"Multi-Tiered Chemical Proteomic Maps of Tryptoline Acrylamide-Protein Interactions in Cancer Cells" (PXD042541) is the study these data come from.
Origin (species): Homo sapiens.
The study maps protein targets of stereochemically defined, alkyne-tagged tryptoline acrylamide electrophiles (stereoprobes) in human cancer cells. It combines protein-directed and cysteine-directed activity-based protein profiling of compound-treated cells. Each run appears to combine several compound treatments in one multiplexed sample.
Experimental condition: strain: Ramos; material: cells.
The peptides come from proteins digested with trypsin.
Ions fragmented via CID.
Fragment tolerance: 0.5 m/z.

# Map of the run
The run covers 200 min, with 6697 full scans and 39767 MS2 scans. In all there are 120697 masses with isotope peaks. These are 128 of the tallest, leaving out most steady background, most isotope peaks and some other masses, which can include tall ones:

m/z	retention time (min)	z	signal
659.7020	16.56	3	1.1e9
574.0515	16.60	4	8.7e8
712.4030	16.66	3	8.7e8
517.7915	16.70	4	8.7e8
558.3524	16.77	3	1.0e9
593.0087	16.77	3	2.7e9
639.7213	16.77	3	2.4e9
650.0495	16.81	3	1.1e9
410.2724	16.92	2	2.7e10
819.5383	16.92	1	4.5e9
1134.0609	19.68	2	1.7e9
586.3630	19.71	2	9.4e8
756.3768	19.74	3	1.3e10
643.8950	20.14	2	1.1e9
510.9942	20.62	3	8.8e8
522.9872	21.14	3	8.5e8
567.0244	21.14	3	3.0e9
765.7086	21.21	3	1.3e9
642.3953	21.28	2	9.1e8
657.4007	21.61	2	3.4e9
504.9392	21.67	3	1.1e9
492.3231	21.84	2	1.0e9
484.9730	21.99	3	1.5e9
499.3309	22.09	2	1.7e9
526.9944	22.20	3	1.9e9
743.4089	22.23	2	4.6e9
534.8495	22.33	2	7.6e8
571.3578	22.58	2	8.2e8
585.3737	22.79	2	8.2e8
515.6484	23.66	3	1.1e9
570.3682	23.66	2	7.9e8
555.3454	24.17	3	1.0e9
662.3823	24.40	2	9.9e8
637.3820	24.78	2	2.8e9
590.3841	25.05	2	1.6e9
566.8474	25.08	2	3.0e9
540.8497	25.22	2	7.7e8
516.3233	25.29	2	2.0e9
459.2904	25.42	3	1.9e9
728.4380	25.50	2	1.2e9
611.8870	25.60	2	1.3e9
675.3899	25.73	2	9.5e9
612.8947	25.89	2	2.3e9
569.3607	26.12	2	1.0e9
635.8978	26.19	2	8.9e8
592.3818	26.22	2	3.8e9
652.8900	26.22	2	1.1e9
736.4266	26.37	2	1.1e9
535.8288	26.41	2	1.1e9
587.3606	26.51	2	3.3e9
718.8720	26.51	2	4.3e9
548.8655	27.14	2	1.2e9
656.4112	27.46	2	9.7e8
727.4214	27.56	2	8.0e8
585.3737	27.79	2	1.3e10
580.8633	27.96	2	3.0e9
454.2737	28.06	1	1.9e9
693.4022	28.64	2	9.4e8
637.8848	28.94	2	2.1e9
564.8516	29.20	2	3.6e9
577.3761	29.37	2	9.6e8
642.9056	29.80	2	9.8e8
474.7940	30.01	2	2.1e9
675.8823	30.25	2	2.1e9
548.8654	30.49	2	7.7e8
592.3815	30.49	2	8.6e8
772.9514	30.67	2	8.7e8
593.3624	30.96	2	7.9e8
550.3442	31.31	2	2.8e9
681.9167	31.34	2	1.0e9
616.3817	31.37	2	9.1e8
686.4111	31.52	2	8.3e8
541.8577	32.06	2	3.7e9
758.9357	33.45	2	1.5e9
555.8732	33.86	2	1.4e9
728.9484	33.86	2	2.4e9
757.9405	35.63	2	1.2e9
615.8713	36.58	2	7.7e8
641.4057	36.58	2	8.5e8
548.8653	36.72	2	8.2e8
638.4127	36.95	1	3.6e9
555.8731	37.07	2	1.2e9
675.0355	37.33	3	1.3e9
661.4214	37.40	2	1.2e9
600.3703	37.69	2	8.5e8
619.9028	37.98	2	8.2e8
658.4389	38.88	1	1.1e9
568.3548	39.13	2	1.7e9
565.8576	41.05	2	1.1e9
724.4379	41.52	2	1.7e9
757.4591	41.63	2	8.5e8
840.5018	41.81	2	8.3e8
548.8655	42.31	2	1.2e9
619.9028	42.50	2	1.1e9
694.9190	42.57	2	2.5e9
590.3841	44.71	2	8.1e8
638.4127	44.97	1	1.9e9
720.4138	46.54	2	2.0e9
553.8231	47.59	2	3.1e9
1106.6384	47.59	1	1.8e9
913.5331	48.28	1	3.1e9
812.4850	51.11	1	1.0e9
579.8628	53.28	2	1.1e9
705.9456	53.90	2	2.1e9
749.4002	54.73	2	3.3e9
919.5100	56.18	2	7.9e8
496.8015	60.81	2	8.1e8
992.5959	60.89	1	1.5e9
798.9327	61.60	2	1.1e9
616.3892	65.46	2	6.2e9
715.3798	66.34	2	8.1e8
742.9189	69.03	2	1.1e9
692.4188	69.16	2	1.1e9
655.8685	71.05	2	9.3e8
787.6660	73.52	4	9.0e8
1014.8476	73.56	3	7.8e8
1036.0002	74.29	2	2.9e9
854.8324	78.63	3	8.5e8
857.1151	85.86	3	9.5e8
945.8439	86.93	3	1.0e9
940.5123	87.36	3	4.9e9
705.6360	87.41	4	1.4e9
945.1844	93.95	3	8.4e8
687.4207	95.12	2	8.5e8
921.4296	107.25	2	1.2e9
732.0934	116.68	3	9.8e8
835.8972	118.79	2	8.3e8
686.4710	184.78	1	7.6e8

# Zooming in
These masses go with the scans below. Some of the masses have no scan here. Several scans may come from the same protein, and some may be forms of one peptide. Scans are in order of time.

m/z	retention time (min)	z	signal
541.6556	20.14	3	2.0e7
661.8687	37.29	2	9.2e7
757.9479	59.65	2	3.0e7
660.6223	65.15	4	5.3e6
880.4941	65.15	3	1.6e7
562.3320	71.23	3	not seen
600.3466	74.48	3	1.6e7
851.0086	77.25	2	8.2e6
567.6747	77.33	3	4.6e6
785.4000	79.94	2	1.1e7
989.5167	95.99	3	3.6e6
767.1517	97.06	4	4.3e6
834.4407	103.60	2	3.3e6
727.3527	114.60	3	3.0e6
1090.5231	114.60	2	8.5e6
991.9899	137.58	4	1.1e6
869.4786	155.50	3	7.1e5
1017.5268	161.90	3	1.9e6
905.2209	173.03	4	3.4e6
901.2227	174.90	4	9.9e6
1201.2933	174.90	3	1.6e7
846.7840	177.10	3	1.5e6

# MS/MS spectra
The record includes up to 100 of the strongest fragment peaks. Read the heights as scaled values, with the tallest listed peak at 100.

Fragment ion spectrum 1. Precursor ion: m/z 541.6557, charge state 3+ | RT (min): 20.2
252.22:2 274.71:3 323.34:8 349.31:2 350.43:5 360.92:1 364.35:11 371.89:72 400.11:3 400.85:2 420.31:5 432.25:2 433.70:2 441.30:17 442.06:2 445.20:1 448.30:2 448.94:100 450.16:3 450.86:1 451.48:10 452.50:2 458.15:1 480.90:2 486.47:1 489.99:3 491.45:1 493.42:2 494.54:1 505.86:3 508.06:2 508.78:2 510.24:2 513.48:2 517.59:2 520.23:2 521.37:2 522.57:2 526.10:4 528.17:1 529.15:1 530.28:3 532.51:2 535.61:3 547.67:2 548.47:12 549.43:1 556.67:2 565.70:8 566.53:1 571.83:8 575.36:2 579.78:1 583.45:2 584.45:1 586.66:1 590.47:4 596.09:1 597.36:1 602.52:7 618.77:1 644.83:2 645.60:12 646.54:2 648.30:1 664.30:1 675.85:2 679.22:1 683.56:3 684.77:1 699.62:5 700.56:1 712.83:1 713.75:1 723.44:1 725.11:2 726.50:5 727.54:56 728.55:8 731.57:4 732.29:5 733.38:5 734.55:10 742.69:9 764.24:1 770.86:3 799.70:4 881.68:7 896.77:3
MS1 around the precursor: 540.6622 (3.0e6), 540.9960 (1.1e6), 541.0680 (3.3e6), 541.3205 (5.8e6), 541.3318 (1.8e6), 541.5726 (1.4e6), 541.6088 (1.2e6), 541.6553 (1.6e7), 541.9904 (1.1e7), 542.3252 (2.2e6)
Peaks accounted for: y1 at 451.48, y2 at 548.47, y3 at 645.60, y4 at 742.69, y4^2 at 371.89, y5 at 799.70, y6 at 896.77, y6^2 at 448.94, y9^2 at 602.52, b1 at 420.31, b3 at 590.47, b4 at 727.54, b6 at 881.68, b6^2 at 441.30, b7^2 at 489.99, b4^2 or y8^3 at 364.35, y1 13C at 452.50, y2 13C at 549.43, y3 13C at 646.54, b4 13C at 728.55
Matches: {"(+304.21)-DLGHPGPPPK(+304.21)": "confident, 99%"}

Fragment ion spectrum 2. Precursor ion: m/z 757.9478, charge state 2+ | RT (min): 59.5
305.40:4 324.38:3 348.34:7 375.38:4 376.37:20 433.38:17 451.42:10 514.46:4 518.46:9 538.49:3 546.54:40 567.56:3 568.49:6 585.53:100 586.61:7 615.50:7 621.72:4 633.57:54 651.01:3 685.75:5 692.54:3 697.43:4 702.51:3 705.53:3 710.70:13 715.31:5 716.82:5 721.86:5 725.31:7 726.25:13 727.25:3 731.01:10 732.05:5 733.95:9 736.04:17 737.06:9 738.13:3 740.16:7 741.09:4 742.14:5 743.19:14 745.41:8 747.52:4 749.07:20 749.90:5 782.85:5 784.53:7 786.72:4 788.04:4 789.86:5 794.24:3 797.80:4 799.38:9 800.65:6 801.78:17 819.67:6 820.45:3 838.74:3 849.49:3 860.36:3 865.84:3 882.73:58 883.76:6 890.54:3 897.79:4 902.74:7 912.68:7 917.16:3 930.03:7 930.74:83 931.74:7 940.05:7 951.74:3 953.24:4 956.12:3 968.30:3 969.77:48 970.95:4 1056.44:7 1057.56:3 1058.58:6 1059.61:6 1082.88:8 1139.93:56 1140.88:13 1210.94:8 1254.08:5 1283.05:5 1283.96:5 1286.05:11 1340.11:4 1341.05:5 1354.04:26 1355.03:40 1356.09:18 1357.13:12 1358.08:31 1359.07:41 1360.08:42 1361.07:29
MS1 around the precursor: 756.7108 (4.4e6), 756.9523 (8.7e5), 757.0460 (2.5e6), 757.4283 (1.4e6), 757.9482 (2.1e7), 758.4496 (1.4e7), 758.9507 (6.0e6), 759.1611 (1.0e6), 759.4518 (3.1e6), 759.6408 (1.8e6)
Peaks accounted for: y3 at 375.38, y5 at 585.53, y8 at 882.73, y9 at 969.77, y10 at 1082.88, y11 at 1139.93, b1 at 376.37, b2 at 433.38, b3 at 546.54, b4 at 633.57, b6 at 801.78, b7 at 930.74, b9 at 1140.88, b10 at 1254.08, b11 at 1341.05, y5-H2O at 567.56, y9-H2O at 951.74, b4-H2O at 615.50, b7-H2O at 912.68, a3 at 518.46, a7 at 902.74, precursor-H2O^2 at 749.07, y5 13C at 586.61, y8 13C at 883.76, b7 13C at 931.74, y9 13C at 970.95
Matches: {"(+304.21)-AGLSPAEPLLSR": "confident, 99%"}

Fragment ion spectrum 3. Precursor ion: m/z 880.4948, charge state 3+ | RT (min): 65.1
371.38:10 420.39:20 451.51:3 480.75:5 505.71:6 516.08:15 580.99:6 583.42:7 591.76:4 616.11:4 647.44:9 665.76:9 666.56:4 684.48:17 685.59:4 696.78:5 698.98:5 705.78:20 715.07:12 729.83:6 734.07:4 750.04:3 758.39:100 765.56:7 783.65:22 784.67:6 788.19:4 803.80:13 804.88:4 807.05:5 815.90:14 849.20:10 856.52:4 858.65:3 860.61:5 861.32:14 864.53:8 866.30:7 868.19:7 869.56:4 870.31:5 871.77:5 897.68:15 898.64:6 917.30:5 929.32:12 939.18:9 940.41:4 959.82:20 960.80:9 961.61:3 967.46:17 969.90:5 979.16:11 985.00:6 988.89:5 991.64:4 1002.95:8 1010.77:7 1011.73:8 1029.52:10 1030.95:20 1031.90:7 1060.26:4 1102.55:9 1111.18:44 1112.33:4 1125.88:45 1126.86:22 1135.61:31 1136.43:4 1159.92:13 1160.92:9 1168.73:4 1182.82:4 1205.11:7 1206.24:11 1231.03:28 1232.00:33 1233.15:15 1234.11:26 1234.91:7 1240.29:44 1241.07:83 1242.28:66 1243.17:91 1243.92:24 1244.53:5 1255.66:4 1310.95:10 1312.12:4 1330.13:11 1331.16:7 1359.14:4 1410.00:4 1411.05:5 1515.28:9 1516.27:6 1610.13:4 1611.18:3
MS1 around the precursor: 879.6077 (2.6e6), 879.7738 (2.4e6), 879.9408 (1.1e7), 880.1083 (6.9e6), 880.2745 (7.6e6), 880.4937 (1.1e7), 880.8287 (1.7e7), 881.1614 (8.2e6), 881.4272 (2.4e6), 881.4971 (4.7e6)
Peaks accounted for: y3 at 371.38, y4 at 803.80, y6 at 959.82, y7 at 1030.95, y7^2 at 516.08, y8 at 1159.92, y9 at 1231.03, y9^2 at 616.11, y10 at 1330.13, y10^2 at 665.76, y11^2 at 729.83, y12 at 1515.28, y12^2 at 758.39, y13^2 at 815.90, y15^2 at 929.32, y17^2 at 1029.52, b1 at 420.39, b2 at 583.42, b3 at 684.48, b4 at 783.65, b5 at 897.68, b6 at 1010.77, b7 at 1125.88, b8 at 1182.82, b9 at 1310.95, b10 at 1410.00, b10^2 at 705.78, b12 at 1610.13, b16^2 at 1135.61, b4-H2O at 765.56, b3 13C at 685.59, b4 13C at 784.67, y4 13C at 804.88, b5 13C at 898.64, y6 13C at 960.80, y7 13C at 1031.90, b7 13C at 1126.86, y8 13C at 1160.92, b9 13C at 1312.12, y10 13C at 1331.16, y12 13C at 1516.27, b12 13C at 1611.18
Matches: {"(+304.21)-DYTVNLDGQVAEAGVK(+304.21)PVR": "confident, 99%"}

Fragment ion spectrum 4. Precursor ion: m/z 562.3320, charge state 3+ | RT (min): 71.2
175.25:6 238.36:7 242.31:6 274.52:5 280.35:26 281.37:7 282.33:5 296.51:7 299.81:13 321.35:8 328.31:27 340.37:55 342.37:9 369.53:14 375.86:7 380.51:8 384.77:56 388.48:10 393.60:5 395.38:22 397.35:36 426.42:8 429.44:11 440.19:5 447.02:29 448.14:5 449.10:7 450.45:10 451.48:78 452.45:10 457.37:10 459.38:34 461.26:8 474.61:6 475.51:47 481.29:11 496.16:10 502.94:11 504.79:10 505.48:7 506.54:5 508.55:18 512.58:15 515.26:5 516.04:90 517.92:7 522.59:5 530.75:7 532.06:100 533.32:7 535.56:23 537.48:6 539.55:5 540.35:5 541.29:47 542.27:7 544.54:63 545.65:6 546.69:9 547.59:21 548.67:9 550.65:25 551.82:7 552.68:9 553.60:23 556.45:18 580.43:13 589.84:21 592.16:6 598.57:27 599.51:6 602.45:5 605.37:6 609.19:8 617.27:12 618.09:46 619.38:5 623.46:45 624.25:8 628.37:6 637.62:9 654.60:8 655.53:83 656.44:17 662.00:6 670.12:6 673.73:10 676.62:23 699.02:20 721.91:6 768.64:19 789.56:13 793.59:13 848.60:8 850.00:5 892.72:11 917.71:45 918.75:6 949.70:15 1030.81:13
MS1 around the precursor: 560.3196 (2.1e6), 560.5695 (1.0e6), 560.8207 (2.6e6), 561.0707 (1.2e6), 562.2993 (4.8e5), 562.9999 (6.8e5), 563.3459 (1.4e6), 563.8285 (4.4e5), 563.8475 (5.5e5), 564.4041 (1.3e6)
Peaks accounted for: y1 at 451.48, y2 at 598.57, y2^2 at 299.81, y3 at 655.53, y4 at 768.64, y4^2 at 384.77, y5^2 at 449.10, y6^2 at 505.48, b2 at 547.59, b3 at 676.62, b4 at 789.56, b4^2 at 395.38, b5 at 917.71, b5^2 at 459.38, b6 at 1030.81, b6^2 at 516.04, b7^2 at 544.54, b8^2 at 618.09, b5-H2O^2 at 450.45, b7-H2O^2 at 535.56, b8-H2O^2 at 609.19, y1 13C at 452.45, b2 13C at 548.67, y2 13C at 599.51, y3 13C at 656.44, b5 13C at 918.75
Matches: {"(+304.21)-ELELQIGM(+15.99)K(+304.21)": "confident, 99%"}

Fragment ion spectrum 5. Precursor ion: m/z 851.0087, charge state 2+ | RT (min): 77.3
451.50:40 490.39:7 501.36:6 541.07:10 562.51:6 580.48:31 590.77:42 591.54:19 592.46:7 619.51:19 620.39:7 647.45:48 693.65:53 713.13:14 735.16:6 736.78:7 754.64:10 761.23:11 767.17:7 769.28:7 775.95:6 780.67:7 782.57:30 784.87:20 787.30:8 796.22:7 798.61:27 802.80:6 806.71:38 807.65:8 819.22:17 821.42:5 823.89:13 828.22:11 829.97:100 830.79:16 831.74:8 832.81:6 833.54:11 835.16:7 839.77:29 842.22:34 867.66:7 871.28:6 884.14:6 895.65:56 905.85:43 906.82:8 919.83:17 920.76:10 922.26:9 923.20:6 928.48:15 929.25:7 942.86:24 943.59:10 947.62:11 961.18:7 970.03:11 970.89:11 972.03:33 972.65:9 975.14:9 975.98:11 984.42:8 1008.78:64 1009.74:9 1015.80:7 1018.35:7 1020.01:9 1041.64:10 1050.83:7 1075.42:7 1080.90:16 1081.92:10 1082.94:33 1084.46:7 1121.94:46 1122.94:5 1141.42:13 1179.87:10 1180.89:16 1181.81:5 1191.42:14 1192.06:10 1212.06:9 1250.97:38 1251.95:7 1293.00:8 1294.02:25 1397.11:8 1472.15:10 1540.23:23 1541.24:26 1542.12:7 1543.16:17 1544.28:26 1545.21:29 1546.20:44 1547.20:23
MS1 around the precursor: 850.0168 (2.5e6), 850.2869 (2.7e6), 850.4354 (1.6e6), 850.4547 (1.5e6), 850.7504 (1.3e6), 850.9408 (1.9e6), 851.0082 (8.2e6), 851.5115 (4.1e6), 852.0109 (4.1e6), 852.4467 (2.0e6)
Peaks accounted for: y1 at 451.50, y2 at 580.48, y3 at 693.65, y4 at 806.71, y5 at 919.83, y6 at 1082.94, b2 at 490.39, b3 at 619.51, b4 at 782.57, b5 at 895.65, b6 at 1008.78, b7 at 1121.94, b8 at 1250.97, y2-H2O at 562.51, a5 at 867.66, precursor-H2O^2 at 842.22, b3 13C at 620.39, y4 13C at 807.65, y5 13C at 920.76, b6 13C at 1009.74, b7 13C at 1122.94, b8 13C at 1251.95
Matches: {"(+304.21)-GQEYLILEK(+304.21)": "confident, 99%"}

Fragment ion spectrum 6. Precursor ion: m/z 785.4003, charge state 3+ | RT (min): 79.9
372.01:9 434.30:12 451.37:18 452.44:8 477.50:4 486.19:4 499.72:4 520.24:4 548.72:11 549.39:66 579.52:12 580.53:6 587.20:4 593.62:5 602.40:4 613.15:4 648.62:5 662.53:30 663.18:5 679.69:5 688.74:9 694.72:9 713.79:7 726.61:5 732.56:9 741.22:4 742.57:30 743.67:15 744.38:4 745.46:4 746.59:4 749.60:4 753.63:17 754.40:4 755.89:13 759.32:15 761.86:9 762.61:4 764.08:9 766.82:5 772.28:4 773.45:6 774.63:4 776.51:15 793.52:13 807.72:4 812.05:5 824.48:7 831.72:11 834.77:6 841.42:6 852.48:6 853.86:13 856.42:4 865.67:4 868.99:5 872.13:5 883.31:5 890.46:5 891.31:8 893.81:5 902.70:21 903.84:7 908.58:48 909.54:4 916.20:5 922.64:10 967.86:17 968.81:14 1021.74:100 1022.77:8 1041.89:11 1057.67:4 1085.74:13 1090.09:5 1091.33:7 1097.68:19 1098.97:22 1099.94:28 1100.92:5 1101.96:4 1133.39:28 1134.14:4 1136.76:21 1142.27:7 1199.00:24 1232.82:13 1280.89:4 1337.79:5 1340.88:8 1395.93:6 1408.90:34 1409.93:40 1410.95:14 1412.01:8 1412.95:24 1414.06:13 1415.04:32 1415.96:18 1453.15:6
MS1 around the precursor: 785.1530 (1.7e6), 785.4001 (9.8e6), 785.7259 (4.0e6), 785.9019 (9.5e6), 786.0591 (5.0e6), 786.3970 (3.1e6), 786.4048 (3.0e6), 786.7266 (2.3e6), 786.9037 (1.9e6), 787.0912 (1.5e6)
Peaks accounted for: nothing assigned
Matches: unassigned

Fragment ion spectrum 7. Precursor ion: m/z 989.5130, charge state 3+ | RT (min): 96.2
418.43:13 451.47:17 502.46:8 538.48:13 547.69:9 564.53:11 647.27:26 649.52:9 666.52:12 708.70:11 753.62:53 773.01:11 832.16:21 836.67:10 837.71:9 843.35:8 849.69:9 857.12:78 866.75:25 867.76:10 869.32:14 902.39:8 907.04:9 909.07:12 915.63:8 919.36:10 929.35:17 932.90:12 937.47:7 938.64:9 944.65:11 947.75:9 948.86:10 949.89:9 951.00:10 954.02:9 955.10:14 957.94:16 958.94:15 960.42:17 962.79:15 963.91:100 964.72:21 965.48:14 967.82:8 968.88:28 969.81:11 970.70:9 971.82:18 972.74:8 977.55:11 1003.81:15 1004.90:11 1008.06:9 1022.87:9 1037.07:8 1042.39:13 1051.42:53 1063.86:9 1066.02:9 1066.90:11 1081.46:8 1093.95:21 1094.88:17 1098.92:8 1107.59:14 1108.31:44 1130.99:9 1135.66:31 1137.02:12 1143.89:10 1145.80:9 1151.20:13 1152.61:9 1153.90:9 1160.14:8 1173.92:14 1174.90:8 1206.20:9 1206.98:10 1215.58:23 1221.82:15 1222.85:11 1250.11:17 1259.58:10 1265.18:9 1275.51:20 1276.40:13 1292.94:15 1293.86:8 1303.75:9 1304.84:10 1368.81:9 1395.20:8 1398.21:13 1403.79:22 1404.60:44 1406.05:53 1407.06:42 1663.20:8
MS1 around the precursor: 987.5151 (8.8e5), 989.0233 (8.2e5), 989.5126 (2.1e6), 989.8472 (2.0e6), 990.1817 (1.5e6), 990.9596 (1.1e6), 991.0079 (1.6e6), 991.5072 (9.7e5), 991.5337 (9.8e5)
Peaks accounted for: y1 at 451.47, y2 at 538.48, y3 at 666.52, y4 at 753.62, y5 at 866.75, y6 at 1003.81, y8 at 1173.92, y9 at 1304.84, y14^2 at 937.47, y17^2 at 1130.99, y19^2 at 1275.51, b1 at 418.43, b4 at 836.67, b7 at 1221.82, b8 at 1292.94, b9 at 1406.05, b11 at 1663.20, b11^2 at 832.16, b15^2 at 1051.42, b17^2 at 1151.20, b18^2 at 1215.58, y5-NH3 at 849.69, b15-H2O^2 at 1042.39, y5 13C at 867.76, y6 13C at 1004.90, y8 13C at 1174.90, b7 13C at 1222.85, b8 13C at 1293.86, b9 13C at 1407.06
Matches: {"(+304.21)-IC(+57.02)EEQEQALQEMGLHLSQSK(+304.21)": "confident, 99%"}

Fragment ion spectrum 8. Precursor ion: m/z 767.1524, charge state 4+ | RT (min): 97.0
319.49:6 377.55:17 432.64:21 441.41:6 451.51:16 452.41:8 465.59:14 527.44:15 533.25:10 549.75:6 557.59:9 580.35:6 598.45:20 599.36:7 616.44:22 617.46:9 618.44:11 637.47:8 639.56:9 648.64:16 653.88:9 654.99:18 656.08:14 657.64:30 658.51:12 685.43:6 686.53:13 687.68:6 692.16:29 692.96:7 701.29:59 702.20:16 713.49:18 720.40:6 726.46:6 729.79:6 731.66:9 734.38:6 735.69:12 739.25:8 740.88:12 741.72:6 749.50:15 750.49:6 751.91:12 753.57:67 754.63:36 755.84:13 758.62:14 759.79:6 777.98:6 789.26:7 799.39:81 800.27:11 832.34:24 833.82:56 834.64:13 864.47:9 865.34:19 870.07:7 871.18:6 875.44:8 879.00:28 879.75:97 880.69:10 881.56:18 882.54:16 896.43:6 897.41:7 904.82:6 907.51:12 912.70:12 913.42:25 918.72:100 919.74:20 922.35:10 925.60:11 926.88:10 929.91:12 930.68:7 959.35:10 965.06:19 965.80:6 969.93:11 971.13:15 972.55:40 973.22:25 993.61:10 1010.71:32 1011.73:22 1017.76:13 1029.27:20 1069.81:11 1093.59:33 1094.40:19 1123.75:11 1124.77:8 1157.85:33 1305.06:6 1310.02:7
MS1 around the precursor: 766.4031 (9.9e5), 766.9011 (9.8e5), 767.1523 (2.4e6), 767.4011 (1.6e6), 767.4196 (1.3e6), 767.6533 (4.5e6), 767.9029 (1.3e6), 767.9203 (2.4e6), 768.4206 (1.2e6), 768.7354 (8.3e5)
Peaks accounted for: y4 at 527.44, y6 at 753.57, y7 at 881.56, y7^2 at 441.41, y8 at 1010.71, y9 at 1123.75, y11^2 at 735.69, y13^2 at 833.82, b5^2 at 465.59, b7^2 at 557.59, b9^2 at 657.64, b10^2 at 701.29, b11^2 at 749.50, b12^2 at 799.39, b13^2 at 879.00, b16^2 at 1093.59, y11-H2O^2 at 726.46, b3-H2O at 685.43, b13-H2O^2 at 870.07, y6 13C at 754.63, y8 13C at 1011.73, y9 13C at 1124.77
Matches: {"(+304.21)-RLELLPSAESPVC(+57.02)WLEQPESHQR": "confident, 99%"}

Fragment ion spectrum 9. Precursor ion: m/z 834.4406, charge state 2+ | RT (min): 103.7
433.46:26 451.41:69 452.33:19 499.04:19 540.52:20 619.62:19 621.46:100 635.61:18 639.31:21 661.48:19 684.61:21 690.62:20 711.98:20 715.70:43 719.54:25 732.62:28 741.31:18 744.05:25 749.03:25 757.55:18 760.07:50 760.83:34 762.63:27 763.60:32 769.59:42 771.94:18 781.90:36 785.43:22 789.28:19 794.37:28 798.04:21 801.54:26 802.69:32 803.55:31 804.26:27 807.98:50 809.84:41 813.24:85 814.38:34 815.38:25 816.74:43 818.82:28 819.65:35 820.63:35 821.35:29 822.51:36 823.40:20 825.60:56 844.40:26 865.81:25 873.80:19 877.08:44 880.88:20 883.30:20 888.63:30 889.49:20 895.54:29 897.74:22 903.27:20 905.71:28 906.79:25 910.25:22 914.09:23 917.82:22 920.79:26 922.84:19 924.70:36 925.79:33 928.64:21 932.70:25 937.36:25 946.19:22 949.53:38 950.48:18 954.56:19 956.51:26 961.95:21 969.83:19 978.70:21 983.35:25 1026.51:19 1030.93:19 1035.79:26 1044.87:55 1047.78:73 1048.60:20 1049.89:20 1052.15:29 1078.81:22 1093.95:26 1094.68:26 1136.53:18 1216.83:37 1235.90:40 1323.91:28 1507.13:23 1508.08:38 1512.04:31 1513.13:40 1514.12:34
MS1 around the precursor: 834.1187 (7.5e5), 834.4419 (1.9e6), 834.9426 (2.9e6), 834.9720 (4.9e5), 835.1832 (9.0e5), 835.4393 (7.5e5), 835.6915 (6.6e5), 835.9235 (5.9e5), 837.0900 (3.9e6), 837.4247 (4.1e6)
Peaks accounted for: y5 at 621.46, y8 at 978.70, y9 at 1049.89, y10 at 1235.90, b1 at 433.46, b2 at 619.62, b3 at 690.62, b5 at 932.70, b6 at 1047.78, b8 at 1323.91, y6-NH3 at 719.54, precursor-H2O^2 at 825.60, b6 13C at 1048.60
Matches: {"(+304.21)-QWALEDFEIGR": "doubtful, 25%", "(+304.21)-FSPWDDALLSGR": "doubtful, 10%"}
More than one peptide fits the precursor and some of the fragments.

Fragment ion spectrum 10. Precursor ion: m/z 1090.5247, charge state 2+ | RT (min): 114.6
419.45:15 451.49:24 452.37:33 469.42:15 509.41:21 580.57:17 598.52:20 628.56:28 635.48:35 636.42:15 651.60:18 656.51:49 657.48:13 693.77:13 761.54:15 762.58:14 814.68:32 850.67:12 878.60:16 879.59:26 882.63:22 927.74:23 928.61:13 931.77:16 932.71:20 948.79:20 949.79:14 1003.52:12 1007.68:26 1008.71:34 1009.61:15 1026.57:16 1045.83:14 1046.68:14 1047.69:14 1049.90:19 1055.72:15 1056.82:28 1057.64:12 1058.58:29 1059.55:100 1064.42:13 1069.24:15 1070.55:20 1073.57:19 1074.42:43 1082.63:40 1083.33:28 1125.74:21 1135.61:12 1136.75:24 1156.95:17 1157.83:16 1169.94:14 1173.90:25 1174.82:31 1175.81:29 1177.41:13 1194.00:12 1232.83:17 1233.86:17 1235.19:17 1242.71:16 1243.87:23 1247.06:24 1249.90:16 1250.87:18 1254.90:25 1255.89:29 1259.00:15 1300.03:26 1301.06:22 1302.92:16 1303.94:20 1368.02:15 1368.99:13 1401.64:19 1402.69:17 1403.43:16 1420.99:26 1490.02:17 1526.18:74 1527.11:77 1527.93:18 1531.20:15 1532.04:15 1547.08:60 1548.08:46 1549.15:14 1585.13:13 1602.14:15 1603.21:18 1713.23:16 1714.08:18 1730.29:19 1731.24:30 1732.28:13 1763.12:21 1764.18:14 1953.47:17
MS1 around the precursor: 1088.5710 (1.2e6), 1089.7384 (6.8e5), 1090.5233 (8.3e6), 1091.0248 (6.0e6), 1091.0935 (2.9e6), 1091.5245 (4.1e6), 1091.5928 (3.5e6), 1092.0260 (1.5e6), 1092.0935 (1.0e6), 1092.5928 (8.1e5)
Peaks accounted for: y3 at 469.42, y4 at 598.52, y5 at 761.54, b1 at 419.45, b3 at 635.48, b5 at 878.60, b7 at 1135.61, b10-H2O at 1401.64, b3 13C at 636.42
Matches: {"(+304.21)-NSEGWEQNGLYEFFR": "fairly confident, 90%"}

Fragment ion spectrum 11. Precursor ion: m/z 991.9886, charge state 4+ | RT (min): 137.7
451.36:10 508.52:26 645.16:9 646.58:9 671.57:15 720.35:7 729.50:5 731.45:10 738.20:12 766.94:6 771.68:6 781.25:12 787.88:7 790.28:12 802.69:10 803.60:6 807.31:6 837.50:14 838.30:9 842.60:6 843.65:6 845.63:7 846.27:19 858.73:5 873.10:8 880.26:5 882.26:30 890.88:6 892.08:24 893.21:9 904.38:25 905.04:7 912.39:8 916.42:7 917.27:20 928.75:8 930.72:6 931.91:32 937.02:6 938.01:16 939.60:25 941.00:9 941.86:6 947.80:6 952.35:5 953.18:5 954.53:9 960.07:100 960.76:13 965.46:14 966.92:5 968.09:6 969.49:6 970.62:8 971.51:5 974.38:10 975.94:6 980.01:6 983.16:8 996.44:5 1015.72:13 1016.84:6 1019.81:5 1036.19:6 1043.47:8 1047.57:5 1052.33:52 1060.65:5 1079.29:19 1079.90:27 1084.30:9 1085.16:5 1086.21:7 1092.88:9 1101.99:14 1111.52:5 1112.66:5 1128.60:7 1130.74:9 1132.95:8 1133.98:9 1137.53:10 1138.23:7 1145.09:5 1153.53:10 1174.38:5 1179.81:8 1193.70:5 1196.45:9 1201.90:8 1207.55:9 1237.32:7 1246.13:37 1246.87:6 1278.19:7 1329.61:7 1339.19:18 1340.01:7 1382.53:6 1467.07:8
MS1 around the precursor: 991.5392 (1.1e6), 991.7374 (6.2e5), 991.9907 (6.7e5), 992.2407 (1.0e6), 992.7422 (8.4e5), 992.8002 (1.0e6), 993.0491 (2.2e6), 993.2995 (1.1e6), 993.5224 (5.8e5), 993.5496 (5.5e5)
Peaks accounted for: y1 at 451.36, y2 at 508.52, y3 at 671.57, y7 at 1015.72, y9^2 at 645.16, y10^2 at 738.20, y16^2 at 1052.33, y17^2 at 1101.99, y18^2 at 1137.53, b4 at 731.45, b5 at 802.69, b7 at 1019.81, b15^2 at 882.26, b16^2 at 931.91, b22^2 at 1246.13, b23^2 at 1339.19, b5 13C at 803.60, y7 13C at 1016.84
Matches: {"(+304.21)-VIDVAC(+57.02)GSGDAQTLAVTEN(+0.98)GQVWSWGDGDYGK(+304.21)": "leaning, 80%"}

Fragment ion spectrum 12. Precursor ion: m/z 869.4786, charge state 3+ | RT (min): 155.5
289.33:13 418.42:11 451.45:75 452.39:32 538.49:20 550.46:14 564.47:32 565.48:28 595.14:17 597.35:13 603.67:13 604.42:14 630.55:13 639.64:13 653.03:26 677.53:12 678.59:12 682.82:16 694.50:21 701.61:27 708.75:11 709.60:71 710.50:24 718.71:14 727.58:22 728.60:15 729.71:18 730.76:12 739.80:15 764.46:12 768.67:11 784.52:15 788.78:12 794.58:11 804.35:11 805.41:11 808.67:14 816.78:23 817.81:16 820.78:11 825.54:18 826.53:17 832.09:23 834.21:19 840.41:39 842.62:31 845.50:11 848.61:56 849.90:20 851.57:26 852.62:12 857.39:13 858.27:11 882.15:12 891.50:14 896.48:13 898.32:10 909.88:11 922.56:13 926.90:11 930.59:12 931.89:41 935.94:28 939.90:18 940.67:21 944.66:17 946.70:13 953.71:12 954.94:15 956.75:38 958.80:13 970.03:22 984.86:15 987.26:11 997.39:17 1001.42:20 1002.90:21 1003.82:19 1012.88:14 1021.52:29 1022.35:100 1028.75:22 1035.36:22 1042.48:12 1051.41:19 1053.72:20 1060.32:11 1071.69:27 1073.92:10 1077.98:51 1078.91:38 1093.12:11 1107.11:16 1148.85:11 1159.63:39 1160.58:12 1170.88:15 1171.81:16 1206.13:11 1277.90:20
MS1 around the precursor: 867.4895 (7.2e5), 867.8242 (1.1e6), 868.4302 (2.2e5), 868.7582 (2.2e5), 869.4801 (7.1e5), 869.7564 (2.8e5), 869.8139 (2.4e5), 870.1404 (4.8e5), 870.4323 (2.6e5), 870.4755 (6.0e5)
Peaks accounted for: y1 at 451.45, y2 at 564.47, y3 at 727.58, y9^2 at 701.61, y14^2 at 944.66, y15^2 at 1001.42, b9^2 at 603.67, b10^2 at 653.03, b11^2 at 709.60, b15^2 at 940.67, b16^2 at 1022.35, b15-H2O^2 at 931.89, b13^2 or y4 at 840.41
Matches: {"(+304.21)-GEDLDSQVGVIDFSLYLK(+304.21)": "fairly confident, 90%"}

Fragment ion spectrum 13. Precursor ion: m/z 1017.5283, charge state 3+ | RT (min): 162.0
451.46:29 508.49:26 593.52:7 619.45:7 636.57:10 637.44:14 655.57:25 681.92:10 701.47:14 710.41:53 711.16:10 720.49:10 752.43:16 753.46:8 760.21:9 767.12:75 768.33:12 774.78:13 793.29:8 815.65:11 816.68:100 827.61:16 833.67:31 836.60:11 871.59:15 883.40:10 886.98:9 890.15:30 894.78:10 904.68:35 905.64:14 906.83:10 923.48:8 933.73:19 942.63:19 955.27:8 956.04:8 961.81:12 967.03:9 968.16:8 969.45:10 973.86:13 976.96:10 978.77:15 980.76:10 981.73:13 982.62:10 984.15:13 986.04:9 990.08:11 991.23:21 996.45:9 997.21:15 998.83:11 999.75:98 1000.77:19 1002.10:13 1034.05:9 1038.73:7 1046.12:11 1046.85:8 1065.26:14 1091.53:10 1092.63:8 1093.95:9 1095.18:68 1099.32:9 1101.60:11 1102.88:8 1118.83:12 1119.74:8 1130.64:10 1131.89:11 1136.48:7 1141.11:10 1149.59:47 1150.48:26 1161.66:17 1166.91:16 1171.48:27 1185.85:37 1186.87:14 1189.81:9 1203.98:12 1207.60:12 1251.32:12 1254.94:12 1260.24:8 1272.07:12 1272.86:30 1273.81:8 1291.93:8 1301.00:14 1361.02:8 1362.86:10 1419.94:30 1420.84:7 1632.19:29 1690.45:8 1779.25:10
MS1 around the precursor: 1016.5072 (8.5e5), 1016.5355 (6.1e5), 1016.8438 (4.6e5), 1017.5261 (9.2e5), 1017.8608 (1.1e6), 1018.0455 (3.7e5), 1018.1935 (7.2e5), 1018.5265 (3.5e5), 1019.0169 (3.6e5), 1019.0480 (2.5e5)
Peaks accounted for: y1 at 451.46, y2 at 508.49, y3 at 655.57, y5 at 827.61, y6 at 942.63, y7 at 999.75, y8 at 1185.85, y8^2 at 593.52, y9 at 1272.86, y11^2 at 760.21, b3 at 619.45, b4 at 720.49, b5 at 833.67, b6 at 904.68, b8 at 1118.83, b10 at 1362.86, b12^2 at 767.12, b14 at 1779.25, b14^2 at 890.15, b15^2 at 933.73, b22^2 at 1301.00, y7-H2O at 981.73, b5-H2O at 815.65, b20-H2O^2 at 1189.81, b22-H2O^2 at 1291.93, b11^2 or y10^2 at 710.41, y12^2 or b13^2 at 816.68, y10 or b11 at 1419.94, b13 or y12 at 1632.19, b6 13C at 905.64, y7-H2O 13C at 982.62, b8 13C at 1119.74, y8 13C at 1186.87, y9 13C at 1273.81
Matches: {"(+304.21)-DAQTLALTDEGLVFSWGDGDFGK(+304.21)": "confident, 99%"}

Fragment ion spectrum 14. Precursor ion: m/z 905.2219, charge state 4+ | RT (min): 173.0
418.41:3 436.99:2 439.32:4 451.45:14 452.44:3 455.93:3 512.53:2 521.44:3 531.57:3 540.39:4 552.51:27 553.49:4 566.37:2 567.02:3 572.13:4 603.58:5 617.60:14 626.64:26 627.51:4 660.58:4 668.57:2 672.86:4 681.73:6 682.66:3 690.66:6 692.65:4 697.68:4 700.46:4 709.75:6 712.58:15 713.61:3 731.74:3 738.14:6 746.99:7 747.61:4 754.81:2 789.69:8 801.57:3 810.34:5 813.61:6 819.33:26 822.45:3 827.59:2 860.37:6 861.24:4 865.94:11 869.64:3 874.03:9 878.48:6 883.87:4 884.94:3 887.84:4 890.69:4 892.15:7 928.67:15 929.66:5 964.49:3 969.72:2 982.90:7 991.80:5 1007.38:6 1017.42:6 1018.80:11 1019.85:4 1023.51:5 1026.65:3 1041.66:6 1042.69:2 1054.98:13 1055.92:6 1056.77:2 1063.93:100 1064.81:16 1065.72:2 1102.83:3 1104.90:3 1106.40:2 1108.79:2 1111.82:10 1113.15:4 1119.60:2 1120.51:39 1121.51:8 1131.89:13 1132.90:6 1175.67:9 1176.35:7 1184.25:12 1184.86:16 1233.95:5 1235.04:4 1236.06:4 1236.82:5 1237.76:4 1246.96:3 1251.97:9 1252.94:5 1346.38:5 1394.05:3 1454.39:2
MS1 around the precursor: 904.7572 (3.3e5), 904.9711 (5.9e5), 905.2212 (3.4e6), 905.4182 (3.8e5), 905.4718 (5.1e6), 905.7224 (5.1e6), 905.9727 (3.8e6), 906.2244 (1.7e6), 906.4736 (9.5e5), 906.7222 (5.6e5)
Peaks accounted for: y1 at 451.45, y2 at 552.51, y3 at 712.58, y4 at 813.61, y5 at 928.67, y6 at 1041.66, y8 at 1251.97, y8^2 at 626.64, y14^2 at 991.80, b1 at 418.41, b2 at 531.57, b3 at 660.58, b4 at 789.69, b5 at 890.69, b6 at 1018.80, b7 at 1131.89, b8 at 1246.96, b11^2 at 819.33, b15^2 at 1063.93, b16^2 at 1120.51, b17^2 at 1184.25, b15-H2O^2 at 1054.98, y1 13C at 452.44, y2 13C at 553.49, y3 13C at 713.61, y5 13C at 929.66, b6 13C at 1019.85, y6 13C at 1042.69, b7 13C at 1132.90, y8 13C at 1252.94
Matches: {"(+304.21)-LLEETQLDM(+15.99)NEFDNLLQPIIDTC(+57.02)TK(+304.21)": "confident, 99%"}

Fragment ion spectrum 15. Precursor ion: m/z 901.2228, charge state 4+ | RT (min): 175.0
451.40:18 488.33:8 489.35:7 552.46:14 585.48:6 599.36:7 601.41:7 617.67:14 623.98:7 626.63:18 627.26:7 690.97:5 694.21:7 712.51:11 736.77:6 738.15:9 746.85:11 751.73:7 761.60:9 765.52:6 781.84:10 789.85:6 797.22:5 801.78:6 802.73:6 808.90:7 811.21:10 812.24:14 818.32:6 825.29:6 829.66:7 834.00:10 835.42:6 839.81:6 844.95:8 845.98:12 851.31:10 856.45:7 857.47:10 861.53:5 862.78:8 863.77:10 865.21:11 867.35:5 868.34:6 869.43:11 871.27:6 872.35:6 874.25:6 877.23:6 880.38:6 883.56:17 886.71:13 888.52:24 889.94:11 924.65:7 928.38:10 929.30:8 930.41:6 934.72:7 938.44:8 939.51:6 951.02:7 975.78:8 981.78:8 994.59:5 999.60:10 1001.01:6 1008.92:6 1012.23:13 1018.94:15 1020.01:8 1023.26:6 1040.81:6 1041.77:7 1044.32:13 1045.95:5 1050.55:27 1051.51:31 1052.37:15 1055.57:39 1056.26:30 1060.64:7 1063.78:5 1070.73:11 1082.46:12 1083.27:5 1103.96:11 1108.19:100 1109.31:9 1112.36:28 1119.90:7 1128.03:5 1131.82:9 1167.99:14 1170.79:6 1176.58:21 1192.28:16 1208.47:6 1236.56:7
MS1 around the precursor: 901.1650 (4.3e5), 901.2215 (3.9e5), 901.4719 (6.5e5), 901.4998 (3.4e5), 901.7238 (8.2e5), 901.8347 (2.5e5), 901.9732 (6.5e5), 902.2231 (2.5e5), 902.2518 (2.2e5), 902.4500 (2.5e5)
Against scan 14, the neutral mass is about 16.00 Da lighter. Recurring here: scan 14's b7, y1, y2, y3, y5, y6 and y8^2. Shifted by that mass, divided by the ion's charge: that scan's b15^2 to 1055.57, b16^2 to 1112.36.
Peaks accounted for: y1 at 451.40, y2 at 552.46, y3 at 712.51, y5 at 928.38, y6 at 1041.77, y8^2 at 626.63, y15^2 at 1056.26, b7 at 1131.82, b15^2 at 1055.57, b16^2 at 1112.36
Matches: {"(+304.21)-LLEETQLDMNEFDNLLQPIIDTC(+57.02)TK(+304.21)": "fairly confident, 90%"}

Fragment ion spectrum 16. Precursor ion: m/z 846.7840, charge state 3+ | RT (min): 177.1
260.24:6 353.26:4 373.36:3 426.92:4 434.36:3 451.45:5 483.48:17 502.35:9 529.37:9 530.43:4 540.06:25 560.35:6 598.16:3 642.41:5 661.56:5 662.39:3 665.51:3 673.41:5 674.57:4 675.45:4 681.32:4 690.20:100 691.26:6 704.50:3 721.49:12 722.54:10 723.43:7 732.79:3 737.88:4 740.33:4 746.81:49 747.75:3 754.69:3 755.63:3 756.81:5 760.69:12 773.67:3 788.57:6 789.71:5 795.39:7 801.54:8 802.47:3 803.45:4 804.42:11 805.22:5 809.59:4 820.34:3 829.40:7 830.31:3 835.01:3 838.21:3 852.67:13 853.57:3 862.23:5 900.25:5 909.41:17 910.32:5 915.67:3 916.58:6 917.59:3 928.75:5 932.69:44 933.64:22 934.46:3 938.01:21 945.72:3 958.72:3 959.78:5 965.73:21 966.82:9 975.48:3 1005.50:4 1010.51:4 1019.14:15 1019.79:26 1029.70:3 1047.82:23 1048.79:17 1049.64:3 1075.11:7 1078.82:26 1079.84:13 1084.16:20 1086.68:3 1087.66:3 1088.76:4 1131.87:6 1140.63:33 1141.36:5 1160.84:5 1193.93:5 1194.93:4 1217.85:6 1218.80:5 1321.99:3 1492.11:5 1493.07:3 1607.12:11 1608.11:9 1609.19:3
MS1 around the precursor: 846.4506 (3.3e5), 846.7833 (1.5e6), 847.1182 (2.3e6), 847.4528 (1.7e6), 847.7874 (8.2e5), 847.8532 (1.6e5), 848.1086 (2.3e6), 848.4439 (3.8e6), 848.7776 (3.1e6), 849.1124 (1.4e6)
Peaks accounted for: y3 at 373.36, y4 at 502.35, y5 at 665.51, y6 at 722.54, y8 at 932.69, y9 at 1047.82, y10 at 1160.84, y11 at 1217.85, b1 at 434.36, b4 at 721.49, b5 at 852.67, b6 at 965.73, b6^2 at 483.48, b7 at 1078.82, b7^2 at 540.06, b8 at 1193.93, b9 at 1321.99, b10^2 at 690.20, b11 at 1492.11, b11^2 at 746.81, b12 at 1607.12, b12^2 at 804.42, b14^2 at 909.41, b16^2 at 1019.14, y6-H2O at 704.50, y8-NH3 at 915.67, y9-H2O at 1029.70, b5 13C at 853.57, y8 13C at 933.64, b6 13C at 966.82, y9 13C at 1048.79, b7 13C at 1079.84, b8 13C at 1194.93, y11 13C at 1218.80, b11 13C at 1493.07, b12 13C at 1608.11
Matches: {"(+304.21)-ESSLMLLDQGLDPLGYEIQL": "confident, 99%"}

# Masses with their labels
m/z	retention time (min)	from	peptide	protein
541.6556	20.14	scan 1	(+304.21)-DLGHPGPPPK(+304.21)	MED26
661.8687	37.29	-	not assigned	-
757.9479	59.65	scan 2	(+304.21)-AGLSPAEPLLSR	MED26
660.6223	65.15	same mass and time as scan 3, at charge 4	(+304.21)-DYTVNLDGQVAEAGVK(+304.21)PVR	MED26
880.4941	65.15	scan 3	(+304.21)-DYTVNLDGQVAEAGVK(+304.21)PVR	MED26
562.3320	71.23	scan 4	(+304.21)-ELELQIGM(+15.99)K(+304.21)	RUFY1
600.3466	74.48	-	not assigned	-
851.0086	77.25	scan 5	(+304.21)-GQEYLILEK(+304.21)	TEC
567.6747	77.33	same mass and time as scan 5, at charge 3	(+304.21)-GQEYLILEK(+304.21)	TEC
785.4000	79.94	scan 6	not assigned	-
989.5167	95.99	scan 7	(+304.21)-IC(+57.02)EEQEQALQEMGLHLSQSK(+304.21)	RUFY1
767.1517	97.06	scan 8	(+304.21)-RLELLPSAESPVC(+57.02)WLEQPESHQR	MED26
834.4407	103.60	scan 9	(+304.21)-QWALEDFEIGR (only a guess)	-
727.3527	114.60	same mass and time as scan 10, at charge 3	(+304.21)-NSEGWEQNGLYEFFR	CHERP
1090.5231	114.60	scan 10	(+304.21)-NSEGWEQNGLYEFFR	CHERP
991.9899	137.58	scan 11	(+304.21)-VIDVAC(+57.02)GSGDAQTLAVTEN(+0.98)GQVWSWGDGDYGK(+304.21) (uncertain)	HERC2, if the peptide is right
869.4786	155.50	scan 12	(+304.21)-GEDLDSQVGVIDFSLYLK(+304.21)	RUFY1
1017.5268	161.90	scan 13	(+304.21)-DAQTLALTDEGLVFSWGDGDFGK(+304.21)	HERC2
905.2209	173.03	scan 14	(+304.21)-LLEETQLDM(+15.99)NEFDNLLQPIIDTC(+57.02)TK(+304.21)	CHERP
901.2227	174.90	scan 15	(+304.21)-LLEETQLDMNEFDNLLQPIIDTC(+57.02)TK(+304.21)	CHERP
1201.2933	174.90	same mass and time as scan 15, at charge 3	(+304.21)-LLEETQLDMNEFDNLLQPIIDTC(+57.02)TK(+304.21)	CHERP
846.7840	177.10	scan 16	(+304.21)-ESSLMLLDQGLDPLGYEIQL	NUP107

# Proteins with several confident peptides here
- Scans 1, 2, 3 and 8: 4 peptides of Mediator of RNA polymerase II transcription subunit 26 (MED26, O95402). These scans cover residues 155-164, 328-350, 358-369 and 401-419 of its 600 residues.
- Scans 4, 7 and 12: 3 peptides of RUN and FYVE domain-containing protein 1 (RUFY1, Q96T51). These scans cover residues 270-287, 420-428 and 602-621 of its 708 residues.
- Scans 10, 14 and 15: 2 peptides of Calcium homeostasis endoplasmic reticulum protein (CHERP, Q8IWX8). These scans cover residues 146-170 and 704-718 of its 916 residues.